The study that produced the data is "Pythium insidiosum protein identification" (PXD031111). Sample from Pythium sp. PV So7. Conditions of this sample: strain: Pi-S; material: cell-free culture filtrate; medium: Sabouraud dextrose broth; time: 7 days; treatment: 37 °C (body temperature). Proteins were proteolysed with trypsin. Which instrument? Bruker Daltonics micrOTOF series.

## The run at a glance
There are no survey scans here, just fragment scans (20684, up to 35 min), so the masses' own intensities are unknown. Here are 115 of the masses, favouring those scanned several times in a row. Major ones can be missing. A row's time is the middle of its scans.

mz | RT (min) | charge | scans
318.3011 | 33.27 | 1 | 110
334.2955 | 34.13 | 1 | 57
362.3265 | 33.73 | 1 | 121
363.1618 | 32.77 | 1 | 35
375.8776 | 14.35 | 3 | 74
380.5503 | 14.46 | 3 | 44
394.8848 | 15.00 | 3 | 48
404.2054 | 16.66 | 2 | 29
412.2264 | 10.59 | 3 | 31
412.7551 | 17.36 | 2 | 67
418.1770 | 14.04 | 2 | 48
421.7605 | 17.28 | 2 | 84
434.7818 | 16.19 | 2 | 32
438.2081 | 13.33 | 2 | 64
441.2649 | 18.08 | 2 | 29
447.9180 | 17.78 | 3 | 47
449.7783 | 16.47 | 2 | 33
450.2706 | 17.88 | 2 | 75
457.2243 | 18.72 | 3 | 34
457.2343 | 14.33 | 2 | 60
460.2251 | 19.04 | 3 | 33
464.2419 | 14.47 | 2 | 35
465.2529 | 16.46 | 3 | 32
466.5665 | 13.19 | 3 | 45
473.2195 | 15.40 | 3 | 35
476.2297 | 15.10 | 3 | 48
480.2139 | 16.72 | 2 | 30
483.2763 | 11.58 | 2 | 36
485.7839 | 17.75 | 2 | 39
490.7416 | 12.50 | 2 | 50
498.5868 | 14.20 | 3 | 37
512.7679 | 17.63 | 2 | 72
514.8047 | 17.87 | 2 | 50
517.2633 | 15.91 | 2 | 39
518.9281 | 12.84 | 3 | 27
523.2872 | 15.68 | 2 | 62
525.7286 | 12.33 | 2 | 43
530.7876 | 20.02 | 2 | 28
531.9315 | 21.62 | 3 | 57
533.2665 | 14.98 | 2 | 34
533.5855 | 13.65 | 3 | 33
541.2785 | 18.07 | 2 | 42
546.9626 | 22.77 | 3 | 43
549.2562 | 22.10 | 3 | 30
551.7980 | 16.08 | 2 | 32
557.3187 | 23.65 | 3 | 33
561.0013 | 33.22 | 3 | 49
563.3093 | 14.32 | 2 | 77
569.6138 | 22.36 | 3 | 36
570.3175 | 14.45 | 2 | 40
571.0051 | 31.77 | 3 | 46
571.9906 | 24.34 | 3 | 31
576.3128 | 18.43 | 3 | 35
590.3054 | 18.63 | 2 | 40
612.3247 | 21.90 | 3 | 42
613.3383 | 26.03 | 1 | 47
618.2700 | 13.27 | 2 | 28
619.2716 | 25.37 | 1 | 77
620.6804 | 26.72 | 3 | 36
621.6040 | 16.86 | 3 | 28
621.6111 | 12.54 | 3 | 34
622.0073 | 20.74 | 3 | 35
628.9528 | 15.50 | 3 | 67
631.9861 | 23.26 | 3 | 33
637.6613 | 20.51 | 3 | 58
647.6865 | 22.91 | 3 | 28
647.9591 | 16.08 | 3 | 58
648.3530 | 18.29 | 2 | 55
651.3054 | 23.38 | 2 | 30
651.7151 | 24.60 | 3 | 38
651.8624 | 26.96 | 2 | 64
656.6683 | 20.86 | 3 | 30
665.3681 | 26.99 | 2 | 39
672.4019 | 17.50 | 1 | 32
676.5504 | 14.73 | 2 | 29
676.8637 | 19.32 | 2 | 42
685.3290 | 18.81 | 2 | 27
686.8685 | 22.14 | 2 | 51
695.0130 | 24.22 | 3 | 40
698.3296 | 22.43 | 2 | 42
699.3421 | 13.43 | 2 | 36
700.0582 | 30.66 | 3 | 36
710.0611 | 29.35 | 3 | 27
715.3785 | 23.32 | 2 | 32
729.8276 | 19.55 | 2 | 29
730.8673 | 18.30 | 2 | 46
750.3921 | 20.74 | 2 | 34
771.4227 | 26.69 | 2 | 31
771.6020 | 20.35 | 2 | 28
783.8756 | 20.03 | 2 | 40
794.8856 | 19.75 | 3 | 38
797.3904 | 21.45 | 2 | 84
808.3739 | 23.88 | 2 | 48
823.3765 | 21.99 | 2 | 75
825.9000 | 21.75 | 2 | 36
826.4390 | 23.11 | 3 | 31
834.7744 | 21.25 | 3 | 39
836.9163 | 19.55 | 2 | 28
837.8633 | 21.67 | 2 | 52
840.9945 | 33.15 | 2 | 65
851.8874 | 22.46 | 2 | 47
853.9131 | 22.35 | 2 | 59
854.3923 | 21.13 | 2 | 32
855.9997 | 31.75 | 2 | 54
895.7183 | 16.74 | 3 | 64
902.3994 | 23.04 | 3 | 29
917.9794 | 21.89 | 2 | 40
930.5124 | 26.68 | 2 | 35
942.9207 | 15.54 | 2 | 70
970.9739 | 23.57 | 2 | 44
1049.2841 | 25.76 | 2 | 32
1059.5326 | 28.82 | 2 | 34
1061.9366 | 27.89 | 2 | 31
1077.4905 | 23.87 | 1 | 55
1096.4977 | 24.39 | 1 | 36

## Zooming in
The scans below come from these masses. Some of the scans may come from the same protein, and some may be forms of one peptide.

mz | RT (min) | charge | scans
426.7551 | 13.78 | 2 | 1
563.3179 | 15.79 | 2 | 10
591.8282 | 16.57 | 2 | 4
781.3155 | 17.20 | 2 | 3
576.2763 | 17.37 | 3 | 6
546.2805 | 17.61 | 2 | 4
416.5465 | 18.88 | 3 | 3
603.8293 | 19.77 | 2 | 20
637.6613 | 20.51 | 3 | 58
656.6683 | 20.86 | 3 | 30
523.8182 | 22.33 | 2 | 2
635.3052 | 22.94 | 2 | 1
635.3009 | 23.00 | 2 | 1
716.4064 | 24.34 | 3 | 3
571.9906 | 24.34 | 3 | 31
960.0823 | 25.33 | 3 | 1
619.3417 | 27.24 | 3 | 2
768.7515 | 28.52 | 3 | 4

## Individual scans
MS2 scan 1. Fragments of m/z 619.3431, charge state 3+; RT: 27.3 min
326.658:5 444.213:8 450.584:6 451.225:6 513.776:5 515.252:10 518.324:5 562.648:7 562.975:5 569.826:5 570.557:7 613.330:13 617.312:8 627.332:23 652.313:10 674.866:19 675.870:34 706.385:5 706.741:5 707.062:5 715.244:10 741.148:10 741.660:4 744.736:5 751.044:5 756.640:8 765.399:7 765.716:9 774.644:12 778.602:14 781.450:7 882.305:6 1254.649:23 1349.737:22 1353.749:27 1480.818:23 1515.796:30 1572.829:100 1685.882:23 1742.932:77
Peak identities:
| m/z | ion |
|---|---|
| 1572.829 | y14 |
| 1742.932 | y16 |
| 1515.796 | y13 |
| 1685.882 | y15 |
| 627.332 | y11^2 |
| 613.330 | parent-H2O^3 |
| 652.313 | y6 |
| 515.252 | y5 |
| 444.213 | y4 |
| 765.399 | y7 |
| 569.826 | y10^2 |
| 326.658 | y6^2 |
Top candidate: IGLGYVDLFLLHAPGDR (near certain)
Protein: NADP-dependent oxidoreductase domain-containing protein (Poli38472_003879, A0A8K1CM97, Pythium oligandrum)

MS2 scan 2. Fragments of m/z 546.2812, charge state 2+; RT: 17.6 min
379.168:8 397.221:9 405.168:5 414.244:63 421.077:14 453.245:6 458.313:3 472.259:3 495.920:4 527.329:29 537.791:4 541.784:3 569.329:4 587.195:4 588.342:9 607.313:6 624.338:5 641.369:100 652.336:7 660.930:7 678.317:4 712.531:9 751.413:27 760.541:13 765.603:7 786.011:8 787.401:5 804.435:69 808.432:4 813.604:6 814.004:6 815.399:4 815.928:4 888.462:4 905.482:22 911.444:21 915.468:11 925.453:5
Peak identities:
| m/z | ion |
|---|---|
| 641.369 | y6 |
| 804.435 | y7 |
| 414.244 | y4 |
| 527.329 | y5 |
| 905.482 | y8 |
| 397.221 | y4-NH3 |
| 453.245 | y8^2 |
| 787.401 | y7-NH3 |
| 888.462 | y8-NH3 |
Top candidate: DATYNLPAAR (near certain)
Protein: Carbohydrate-binding protein (P43SY_008408, A0AAD5QAK1, Pythium insidiosum)

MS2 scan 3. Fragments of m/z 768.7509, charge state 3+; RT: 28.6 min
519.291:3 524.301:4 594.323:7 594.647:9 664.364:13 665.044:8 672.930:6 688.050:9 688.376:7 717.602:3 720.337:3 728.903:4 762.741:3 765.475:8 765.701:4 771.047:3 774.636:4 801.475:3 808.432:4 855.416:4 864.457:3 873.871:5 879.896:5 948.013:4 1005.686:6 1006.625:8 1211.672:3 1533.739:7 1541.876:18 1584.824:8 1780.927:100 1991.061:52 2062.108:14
Peak identities:
| m/z | ion |
|---|---|
| 1780.927 | y16 |
| 1991.061 | y18 |
| 2062.108 | y19 |
| 664.364 | y18^3 |
| 1584.824 | y14 |
| 524.301 | b5 |
| 762.741 | parent-H2O^3 |
Top candidate: ELAPIPVGANAYDVFKDFIPK (toss-up)
Protein: SCP domain-containing protein (P43SY_006508, A0AAD5M2G8, Pythium insidiosum), if the peptide is right

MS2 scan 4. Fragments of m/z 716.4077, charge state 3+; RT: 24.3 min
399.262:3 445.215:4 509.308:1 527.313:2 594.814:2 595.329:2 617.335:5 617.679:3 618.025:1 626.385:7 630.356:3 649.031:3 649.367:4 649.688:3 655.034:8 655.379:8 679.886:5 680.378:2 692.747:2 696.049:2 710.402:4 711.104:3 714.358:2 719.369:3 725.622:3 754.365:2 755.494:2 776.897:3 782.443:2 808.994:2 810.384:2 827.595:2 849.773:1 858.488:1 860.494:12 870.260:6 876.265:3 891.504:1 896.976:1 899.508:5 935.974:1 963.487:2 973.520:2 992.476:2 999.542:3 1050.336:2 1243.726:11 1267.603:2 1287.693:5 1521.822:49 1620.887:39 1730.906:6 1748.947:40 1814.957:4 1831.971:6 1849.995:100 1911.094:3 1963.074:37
Peak identities:
| m/z | ion |
|---|---|
| 1849.995 | y17 |
| 1521.822 | y14 |
| 1748.947 | y16 |
| 1620.887 | y15 |
| 1963.074 | y18 |
| 860.494 | y8 |
| 1243.726 | y12 |
| 655.034 | y18^3 |
| 626.385 | b6 |
| 1730.906 | y16-H2O |
| 1831.971 | y17-H2O |
| 1287.693 | b12 |
| 617.335 | y17^3 |
| 679.886 | y13^2 |
| 710.402 | parent-H2O^3 |
| 399.262 | b4 |
| 594.814 | b11^2 |
| 527.313 | b5 |
| 973.520 | y18-NH3^2 |
| 509.308 | b5-H2O |
Top candidate: ALITQVYDGARVPTVFLGAR (very likely)
Protein: Transglutaminase elicitor (P43SY_010364, A0AAD5L8X1, Pythium insidiosum)

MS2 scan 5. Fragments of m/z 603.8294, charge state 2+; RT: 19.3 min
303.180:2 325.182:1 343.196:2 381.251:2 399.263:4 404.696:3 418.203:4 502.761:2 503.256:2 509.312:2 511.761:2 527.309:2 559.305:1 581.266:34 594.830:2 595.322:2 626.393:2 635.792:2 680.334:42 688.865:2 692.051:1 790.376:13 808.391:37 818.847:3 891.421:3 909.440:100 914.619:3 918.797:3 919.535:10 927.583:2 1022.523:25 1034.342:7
Against scan 4, this peptide measures about 940.56 Da lighter. Shared peaks include that scan's b4, b5 and b6. Shifted by that mass: that scan's y14 to 581.266 (y5 here), y15 to 680.334 (y6 here), y16 to 808.391 (y7 here), y17 to 909.440 (y8 here), y18 to 1022.523 (y9 here).
Peak identities:
| m/z | ion |
|---|---|
| 909.440 | y8 |
| 680.334 | y6 |
| 808.391 | y7 |
| 581.266 | y5 |
| 1022.523 | y9 |
| 790.376 | y7-H2O |
| 399.263 | b4 |
| 418.203 | y4 |
| 891.421 | y8-H2O |
| 404.696 | y7^2 |
| 509.312 | b5-H2O |
| 502.761 | y9-H2O^2 |
| 594.830 | parent-H2O^2 |
| 303.180 | y3 |
| 381.251 | b4-H2O |
| 511.761 | y9^2 |
| 527.309 | b5 |
| 503.256 | y9-NH3^2 |
| 595.322 | parent-NH3^2 |
| 626.393 | b6 |
| 343.196 | internal-ITQ |
| 559.305 | y10-H2O^2 |
Top candidate: ALITQVYDGAR (near certain)
Protein: Transglutaminase elicitor (P43SY_010364, A0AAD5L8X1, Pythium insidiosum)

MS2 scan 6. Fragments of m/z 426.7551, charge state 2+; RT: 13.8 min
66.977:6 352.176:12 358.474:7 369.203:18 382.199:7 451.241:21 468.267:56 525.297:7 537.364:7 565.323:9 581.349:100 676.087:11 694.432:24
Peak identities:
| m/z | ion |
|---|---|
| 581.349 | y5 |
| 468.267 | y4 |
| 694.432 | y6 |
| 451.241 | y4-NH3 |
Top candidate: GTLLGVHR (likely)
Protein: LicD/FKTN/FKRP nucleotidyltransferase domain-containing protein (Poli38472_003111, A0A8K1C5Y1, Pythium oligandrum), if the peptide is right

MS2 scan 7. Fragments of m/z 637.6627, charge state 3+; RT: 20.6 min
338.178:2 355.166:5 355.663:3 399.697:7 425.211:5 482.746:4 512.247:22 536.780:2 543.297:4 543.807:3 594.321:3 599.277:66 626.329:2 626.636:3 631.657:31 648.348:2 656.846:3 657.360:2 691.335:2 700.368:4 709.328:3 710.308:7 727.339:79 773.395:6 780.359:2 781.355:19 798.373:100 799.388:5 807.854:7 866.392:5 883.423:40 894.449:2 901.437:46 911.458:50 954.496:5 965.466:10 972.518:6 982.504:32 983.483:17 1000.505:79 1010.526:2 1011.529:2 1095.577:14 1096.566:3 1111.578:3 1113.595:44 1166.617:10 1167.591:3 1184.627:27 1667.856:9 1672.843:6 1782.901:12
Peak identities: none
Top candidate: not identified

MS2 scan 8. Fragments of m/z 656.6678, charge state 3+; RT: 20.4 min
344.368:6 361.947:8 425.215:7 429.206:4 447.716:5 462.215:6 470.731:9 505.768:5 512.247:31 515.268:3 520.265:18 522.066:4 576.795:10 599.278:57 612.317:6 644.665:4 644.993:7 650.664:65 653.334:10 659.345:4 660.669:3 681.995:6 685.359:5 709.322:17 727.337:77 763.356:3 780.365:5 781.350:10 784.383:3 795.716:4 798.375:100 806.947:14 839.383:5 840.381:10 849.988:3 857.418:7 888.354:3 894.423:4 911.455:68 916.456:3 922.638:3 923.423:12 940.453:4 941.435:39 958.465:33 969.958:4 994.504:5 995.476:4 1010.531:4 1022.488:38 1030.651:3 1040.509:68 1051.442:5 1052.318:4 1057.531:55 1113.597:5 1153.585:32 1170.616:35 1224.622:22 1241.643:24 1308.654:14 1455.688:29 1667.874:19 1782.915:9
Peak identities: none
Top candidate: unidentified

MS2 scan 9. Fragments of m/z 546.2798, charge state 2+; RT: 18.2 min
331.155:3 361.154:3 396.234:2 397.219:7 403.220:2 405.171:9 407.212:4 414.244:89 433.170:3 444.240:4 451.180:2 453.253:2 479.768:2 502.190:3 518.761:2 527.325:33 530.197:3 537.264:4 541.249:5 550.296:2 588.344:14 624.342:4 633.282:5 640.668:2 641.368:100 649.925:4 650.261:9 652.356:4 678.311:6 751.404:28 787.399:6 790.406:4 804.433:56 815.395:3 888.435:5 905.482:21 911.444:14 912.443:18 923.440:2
The same precursor as scan 2. The peaks in common include that scan's y4, y5, y6, y7 and y8.
Peak identities:
| m/z | ion |
|---|---|
| 641.368 | y6 |
| 414.244 | y4 |
| 804.433 | y7 |
| 527.325 | y5 |
| 905.482 | y8 |
| 397.219 | y4-NH3 |
| 678.311 | b6 |
| 787.399 | y7-NH3 |
| 624.342 | y6-NH3 |
| 537.264 | parent-H2O^2 |
| 444.240 | y8-H2O^2 |
| 433.170 | b4-H2O |
| 396.234 | y4-H2O |
| 451.180 | b4 |
Top candidate: DATYNLPAAR (near certain)
Protein: Carbohydrate-binding protein (P43SY_008408, A0AAD5QAK1, Pythium insidiosum)

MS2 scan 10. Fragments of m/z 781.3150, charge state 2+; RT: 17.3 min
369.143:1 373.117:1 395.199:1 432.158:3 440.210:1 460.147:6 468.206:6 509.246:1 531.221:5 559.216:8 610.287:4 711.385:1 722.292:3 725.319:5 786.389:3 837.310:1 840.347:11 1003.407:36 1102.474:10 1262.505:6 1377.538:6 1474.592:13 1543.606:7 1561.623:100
Peak identities:
| m/z | ion |
|---|---|
| 1561.623 | parent |
| 1003.407 | y8 |
| 1474.592 | y12 |
| 840.347 | y7 |
| 1102.474 | y9 |
| 559.216 | b5 |
| 1377.538 | y11 |
| 1262.505 | y10 |
| 460.147 | b4 |
| 725.319 | y6 |
| 531.221 | a5 |
| 610.287 | y5 |
| 722.292 | b6 |
| 837.310 | b7 |
| 373.117 | internal-PDC(cam) |
| 395.199 | y3 |
| 509.246 | y4 |
Top candidate: SPDC(cam)VYDDTNYGR (near certain)
Protein: Elicitin-like protein (P43SY_008739, A0AAD5Q5R9, Pythium insidiosum)

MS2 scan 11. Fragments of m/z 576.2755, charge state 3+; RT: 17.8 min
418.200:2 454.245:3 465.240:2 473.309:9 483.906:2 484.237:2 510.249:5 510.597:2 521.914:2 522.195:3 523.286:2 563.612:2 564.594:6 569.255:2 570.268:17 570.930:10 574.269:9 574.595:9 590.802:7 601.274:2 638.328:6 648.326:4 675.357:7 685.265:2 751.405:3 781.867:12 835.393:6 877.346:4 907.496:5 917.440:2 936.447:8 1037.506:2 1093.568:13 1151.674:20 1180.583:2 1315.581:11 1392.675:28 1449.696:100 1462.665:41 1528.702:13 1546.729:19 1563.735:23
Peak identities:
| m/z | ion |
|---|---|
| 1449.696 | y14 |
| 1392.675 | y13 |
| 1563.735 | y15 |
| 1546.729 | y15-NH3 |
| 570.268 | parent-H2O^3 |
| 1093.568 | y10 |
| 1315.581 | b13-NH3 |
| 590.802 | y11^2 |
| 638.328 | y5 |
| 907.496 | y8 |
| 648.326 | y12^2 |
| 877.346 | b9 |
| 751.405 | y6 |
| 454.245 | y8^2 |
| 484.237 | y14^3+i |
| 483.906 | y14^3 |
| 521.914 | y15^3 |
| 1180.583 | y11 |
Top candidate: YNGPDSGEGVLDKYGR (near certain)
Protein: Transglutaminase elicitor (P43SY_010364, A0AAD5L8X1, Pythium insidiosum)

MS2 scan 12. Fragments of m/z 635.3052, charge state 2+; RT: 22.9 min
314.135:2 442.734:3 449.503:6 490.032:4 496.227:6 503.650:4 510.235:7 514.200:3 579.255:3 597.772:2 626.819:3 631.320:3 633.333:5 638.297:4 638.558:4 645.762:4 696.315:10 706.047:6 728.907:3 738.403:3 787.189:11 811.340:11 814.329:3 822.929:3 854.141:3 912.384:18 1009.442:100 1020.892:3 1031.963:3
Peak identities:
| m/z | ion |
|---|---|
| 1009.442 | y8 |
| 912.384 | y7 |
| 811.340 | y6 |
| 696.315 | y5 |
| 510.235 | y4 |
| 314.135 | internal-PTD |
Top candidate: LFPTDWGYDR (near certain)
Protein: NADP-dependent oxidoreductase domain-containing protein (Poli38472_003879, A0A8K1CM97, Pythium oligandrum)

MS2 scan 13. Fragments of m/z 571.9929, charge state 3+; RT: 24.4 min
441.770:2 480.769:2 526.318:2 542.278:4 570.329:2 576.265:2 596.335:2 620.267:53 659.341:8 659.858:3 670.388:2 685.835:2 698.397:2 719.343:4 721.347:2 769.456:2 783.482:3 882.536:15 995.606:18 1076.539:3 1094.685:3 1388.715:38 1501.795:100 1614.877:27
Peak identities: none
Top candidate: unidentified

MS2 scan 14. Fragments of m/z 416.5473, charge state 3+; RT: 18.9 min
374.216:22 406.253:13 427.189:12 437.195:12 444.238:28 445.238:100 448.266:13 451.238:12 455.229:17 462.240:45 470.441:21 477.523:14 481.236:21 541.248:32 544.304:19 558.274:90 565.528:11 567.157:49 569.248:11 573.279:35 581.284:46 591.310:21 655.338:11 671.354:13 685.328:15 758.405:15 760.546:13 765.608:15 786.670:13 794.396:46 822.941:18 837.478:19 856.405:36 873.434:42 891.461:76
Peak identities: none
Top candidate: unassigned

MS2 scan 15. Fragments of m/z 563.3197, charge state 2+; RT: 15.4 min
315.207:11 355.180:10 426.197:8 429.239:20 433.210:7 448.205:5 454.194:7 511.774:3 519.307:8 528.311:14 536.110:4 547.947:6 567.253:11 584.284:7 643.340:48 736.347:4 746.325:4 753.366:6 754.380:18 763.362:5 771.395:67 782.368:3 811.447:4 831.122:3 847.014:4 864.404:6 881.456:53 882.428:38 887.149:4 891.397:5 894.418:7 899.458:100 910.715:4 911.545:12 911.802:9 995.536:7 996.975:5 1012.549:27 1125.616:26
Peak identities:
| m/z | ion |
|---|---|
| 899.458 | y8 |
| 771.395 | y7 |
| 881.456 | y8-H2O |
| 643.340 | y6 |
| 882.428 | y8-NH3 |
| 1012.549 | y9 |
| 429.239 | y4 |
| 754.380 | y7-NH3 |
| 528.311 | y5 |
| 315.207 | y3 |
| 426.197 | internal-DVNP |
Top candidate: LLQQDVNPAK (near certain)
Protein: Elicitin-like protein (P43SY_008739, A0AAD5Q5R9, Pythium insidiosum)

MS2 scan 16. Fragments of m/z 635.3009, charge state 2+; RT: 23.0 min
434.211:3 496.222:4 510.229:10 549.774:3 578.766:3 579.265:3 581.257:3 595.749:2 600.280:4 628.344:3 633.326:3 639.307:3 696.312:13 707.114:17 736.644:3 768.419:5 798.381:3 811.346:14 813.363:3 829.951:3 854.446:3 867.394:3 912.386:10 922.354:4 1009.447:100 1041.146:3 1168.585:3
The same precursor as scan 12 and at about the same time. Recurring here: scan 12's y4, y5, y6, y7 and y8.
Peak identities:
| m/z | ion |
|---|---|
| 1009.447 | y8 |
| 811.346 | y6 |
| 696.312 | y5 |
| 912.386 | y7 |
| 510.229 | y4 |
| 496.222 | y8-H2O^2 |
| 579.265 | y9^2+i |
| 578.766 | y9^2 |
Top candidate: LFPTDWGYDR (near certain)
Protein: NADP-dependent oxidoreductase domain-containing protein (Poli38472_003879, A0A8K1CM97, Pythium oligandrum)

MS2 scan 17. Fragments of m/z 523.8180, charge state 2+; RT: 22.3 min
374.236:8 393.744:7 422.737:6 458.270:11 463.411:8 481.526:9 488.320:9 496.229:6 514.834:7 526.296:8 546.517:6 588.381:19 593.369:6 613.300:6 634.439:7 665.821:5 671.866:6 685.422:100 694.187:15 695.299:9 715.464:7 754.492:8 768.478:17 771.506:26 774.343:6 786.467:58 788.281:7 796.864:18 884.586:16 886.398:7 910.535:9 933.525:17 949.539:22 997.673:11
Peak identities:
| m/z | ion |
|---|---|
| 685.422 | y7 |
| 786.467 | b7 |
| 588.381 | y6 |
| 933.525 | y9 |
| 768.478 | b7-H2O |
| 458.270 | y5-NH3 |
| 374.236 | y4 |
| 393.744 | y8^2 |
Top candidate: LFTPITLGGK (near certain)
Protein: NADH:flavin oxidoreductase/NADH oxidase N-terminal domain-containing protein (Poli38472_007939, A0A8K1FMX7, Pythium oligandrum)

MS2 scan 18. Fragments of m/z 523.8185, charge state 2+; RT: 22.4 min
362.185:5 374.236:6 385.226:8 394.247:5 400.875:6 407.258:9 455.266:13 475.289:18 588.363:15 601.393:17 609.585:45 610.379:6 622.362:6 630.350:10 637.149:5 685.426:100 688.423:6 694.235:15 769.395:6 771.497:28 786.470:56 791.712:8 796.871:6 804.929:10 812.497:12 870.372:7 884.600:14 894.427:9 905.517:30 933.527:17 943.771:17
The same precursor as scan 17 and at about the same time. Shared peaks include that scan's b7, y4, y7 and y9.
Peak identities:
| m/z | ion |
|---|---|
| 685.426 | y7 |
| 786.470 | b7 |
| 475.289 | y5 |
| 933.527 | y9 |
| 588.363 | y6 |
| 385.226 | y8-NH3^2 |
| 374.236 | y4 |
Top candidate: LFTPITLGGK (near certain)
Protein: NADH:flavin oxidoreductase/NADH oxidase N-terminal domain-containing protein (Poli38472_007939, A0A8K1FMX7, Pythium oligandrum)

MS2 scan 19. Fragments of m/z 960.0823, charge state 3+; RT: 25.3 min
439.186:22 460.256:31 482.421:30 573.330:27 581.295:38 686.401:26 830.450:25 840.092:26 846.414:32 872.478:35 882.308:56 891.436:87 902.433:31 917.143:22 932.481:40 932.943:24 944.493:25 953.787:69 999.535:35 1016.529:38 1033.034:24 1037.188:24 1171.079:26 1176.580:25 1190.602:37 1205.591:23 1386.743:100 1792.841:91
Peak identities: none
Top candidate: unknown

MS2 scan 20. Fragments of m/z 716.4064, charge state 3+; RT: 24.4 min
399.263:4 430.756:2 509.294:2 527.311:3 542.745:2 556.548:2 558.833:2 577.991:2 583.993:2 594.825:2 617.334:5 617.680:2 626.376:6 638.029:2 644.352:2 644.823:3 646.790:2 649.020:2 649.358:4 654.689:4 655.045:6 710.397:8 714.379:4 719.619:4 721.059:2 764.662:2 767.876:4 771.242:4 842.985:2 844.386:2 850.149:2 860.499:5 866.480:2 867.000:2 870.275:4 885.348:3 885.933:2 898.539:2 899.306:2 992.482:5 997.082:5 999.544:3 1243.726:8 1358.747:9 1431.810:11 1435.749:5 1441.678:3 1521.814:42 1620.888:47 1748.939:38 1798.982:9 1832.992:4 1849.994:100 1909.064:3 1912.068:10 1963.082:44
Same precursor as scan 4 and at about the same time. The peaks in common include that scan's y8, y12, y14, y15, y16, y17, y17^3 and y18.
Peak identities:
| m/z | ion |
|---|---|
| 1849.994 | y17 |
| 1620.888 | y15 |
| 1963.082 | y18 |
| 1521.814 | y14 |
| 1748.939 | y16 |
| 1358.747 | y13 |
| 710.397 | parent-H2O^3 |
| 1243.726 | y12 |
| 626.376 | b6 |
| 617.334 | y17^3 |
| 860.499 | y8 |
| 1832.992 | y17-NH3 |
| 399.263 | b4 |
| 527.311 | b5 |
| 644.352 | b12^2 |
| 594.825 | b11^2 |
| 866.480 | b16^2 |
| 430.756 | y8^2 |
Top candidate: ALITQVYDGARVPTVFLGAR (near certain)
Protein: Transglutaminase elicitor (P43SY_010364, A0AAD5L8X1, Pythium insidiosum)

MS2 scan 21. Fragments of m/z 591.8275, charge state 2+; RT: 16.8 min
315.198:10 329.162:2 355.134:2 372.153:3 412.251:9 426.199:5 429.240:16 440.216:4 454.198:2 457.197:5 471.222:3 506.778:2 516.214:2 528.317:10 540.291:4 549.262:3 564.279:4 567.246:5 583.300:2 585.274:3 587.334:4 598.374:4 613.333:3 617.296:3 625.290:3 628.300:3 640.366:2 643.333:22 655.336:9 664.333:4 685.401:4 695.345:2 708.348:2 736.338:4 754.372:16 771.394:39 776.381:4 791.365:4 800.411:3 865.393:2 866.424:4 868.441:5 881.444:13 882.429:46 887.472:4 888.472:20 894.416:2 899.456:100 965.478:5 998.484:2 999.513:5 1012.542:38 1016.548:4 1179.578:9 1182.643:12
Against scan 15, the neutral mass is about 57.02 Da heavier. Recurring here: that scan's y3, y4, y5, y6, y7, y8 and y9.
Peak identities:
| m/z | ion |
|---|---|
| 899.456 | y8 |
| 882.429 | y8-NH3 |
| 771.394 | y7 |
| 1012.542 | y9 |
| 643.333 | y6 |
| 429.240 | y4 |
| 754.372 | y7-NH3 |
| 881.444 | y8-H2O |
| 1182.643 | parent |
| 528.317 | y5 |
| 315.198 | y3 |
| 655.336 | b5 |
| 412.251 | b3 |
| 457.197 | internal-QDVN |
| 868.441 | b7 |
| 583.300 | parent-NH3^2 |
| 506.778 | y9^2 |
Top candidate: (cam)-LLQQDVNPAK (very likely)
Protein: Elicitin-like protein (P43SY_008739, A0AAD5Q5R9, Pythium insidiosum)

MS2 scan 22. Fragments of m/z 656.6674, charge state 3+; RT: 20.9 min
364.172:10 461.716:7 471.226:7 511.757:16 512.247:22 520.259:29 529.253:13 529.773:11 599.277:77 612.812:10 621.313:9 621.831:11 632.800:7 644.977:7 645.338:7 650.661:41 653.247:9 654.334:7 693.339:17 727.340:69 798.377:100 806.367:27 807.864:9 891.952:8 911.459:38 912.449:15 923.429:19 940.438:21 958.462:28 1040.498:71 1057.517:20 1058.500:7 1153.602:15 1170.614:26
Peak identities: none
Top candidate: no confident match

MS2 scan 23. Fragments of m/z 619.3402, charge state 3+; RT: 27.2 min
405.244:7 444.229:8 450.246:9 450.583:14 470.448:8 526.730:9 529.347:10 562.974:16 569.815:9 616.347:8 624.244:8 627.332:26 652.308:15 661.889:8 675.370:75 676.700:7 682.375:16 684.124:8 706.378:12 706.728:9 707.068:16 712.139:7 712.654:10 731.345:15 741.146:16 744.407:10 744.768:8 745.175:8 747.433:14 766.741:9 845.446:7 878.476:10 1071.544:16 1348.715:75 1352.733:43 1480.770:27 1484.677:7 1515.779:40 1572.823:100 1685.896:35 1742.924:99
Same precursor as scan 1 and at about the same time. Recurring here: scan 1's y6, y10^2, y11^2, y13, y14, y15 and y16.
Peak identities:
| m/z | ion |
|---|---|
| 1572.823 | y14 |
| 1742.924 | y16 |
| 1352.733 | y12 |
| 1515.779 | y13 |
| 1685.896 | y15 |
| 627.332 | y11^2 |
| 652.308 | y6 |
| 878.476 | y8 |
| 569.815 | y10^2 |
| 444.229 | y4 |
Top candidate: IGLGYVDLFLLHAPGDR (near certain)
Protein: NADP-dependent oxidoreductase domain-containing protein (Poli38472_003879, A0A8K1CM97, Pythium oligandrum)

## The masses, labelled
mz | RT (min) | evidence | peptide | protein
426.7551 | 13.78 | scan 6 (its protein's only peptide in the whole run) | GTLLGVHR (uncertain) | LicD/FKTN/FKRP nucleotidyltransferase domain-containing protein (A0A8K1C5Y1), if the peptide is right (rests on one peptide)
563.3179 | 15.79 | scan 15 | LLQQDVNPAK | Elicitin-like protein (A0AAD5Q5R9)
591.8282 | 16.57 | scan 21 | (cam)-LLQQDVNPAK | Elicitin-like protein (A0AAD5Q5R9)
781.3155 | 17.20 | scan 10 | SPDC(cam)VYDDTNYGR | Elicitin-like protein (A0AAD5Q5R9)
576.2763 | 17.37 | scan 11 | YNGPDSGEGVLDKYGR | Transglutaminase elicitor (A0AAD5L8X1)
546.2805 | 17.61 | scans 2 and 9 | DATYNLPAAR | Carbohydrate-binding protein (A0AAD5QAK1)
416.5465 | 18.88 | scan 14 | not assigned | -
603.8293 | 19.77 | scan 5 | ALITQVYDGAR | Transglutaminase elicitor (A0AAD5L8X1)
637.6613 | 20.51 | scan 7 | not assigned | -
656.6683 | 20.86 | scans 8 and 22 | not assigned | -
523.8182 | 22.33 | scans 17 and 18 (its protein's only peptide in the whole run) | LFTPITLGGK | NADH:flavin oxidoreductase/NADH oxidase N-terminal domain-containing protein (A0A8K1FMX7) (rests on one peptide)
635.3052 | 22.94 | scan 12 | LFPTDWGYDR | NADP-dependent oxidoreductase domain-containing protein (A0A8K1CM97)
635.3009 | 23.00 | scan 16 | LFPTDWGYDR | NADP-dependent oxidoreductase domain-containing protein (A0A8K1CM97)
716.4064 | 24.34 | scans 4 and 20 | ALITQVYDGARVPTVFLGAR | Transglutaminase elicitor (A0AAD5L8X1)
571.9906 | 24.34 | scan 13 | not assigned | -
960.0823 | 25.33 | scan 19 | not assigned | -
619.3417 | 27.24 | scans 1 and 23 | IGLGYVDLFLLHAPGDR | NADP-dependent oxidoreductase domain-containing protein (A0A8K1CM97)
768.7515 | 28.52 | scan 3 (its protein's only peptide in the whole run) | ELAPIPVGANAYDVFKDFIPK (uncertain) | SCP domain-containing protein (A0AAD5M2G8), if the peptide is right (rests on one peptide)

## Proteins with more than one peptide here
- Scans 1, 12, 16 and 23: 2 peptides of NADP-dependent oxidoreductase domain-containing protein (Poli38472_003879, A0A8K1CM97, Pythium oligandrum). These scans cover residues 80-89 and 101-117 of its 278 residues.
- Scans 4, 5, 11 and 20: 3 peptides of Transglutaminase elicitor (P43SY_010364, A0AAD5L8X1, Pythium insidiosum). These scans cover residues 231-266 of its 442 residues.
- Scans 10, 15 and 21: 2 peptides of Elicitin-like protein (P43SY_008739, A0AAD5Q5R9, Pythium insidiosum). These scans cover residues 43-52 and 87-99 of its 228 residues.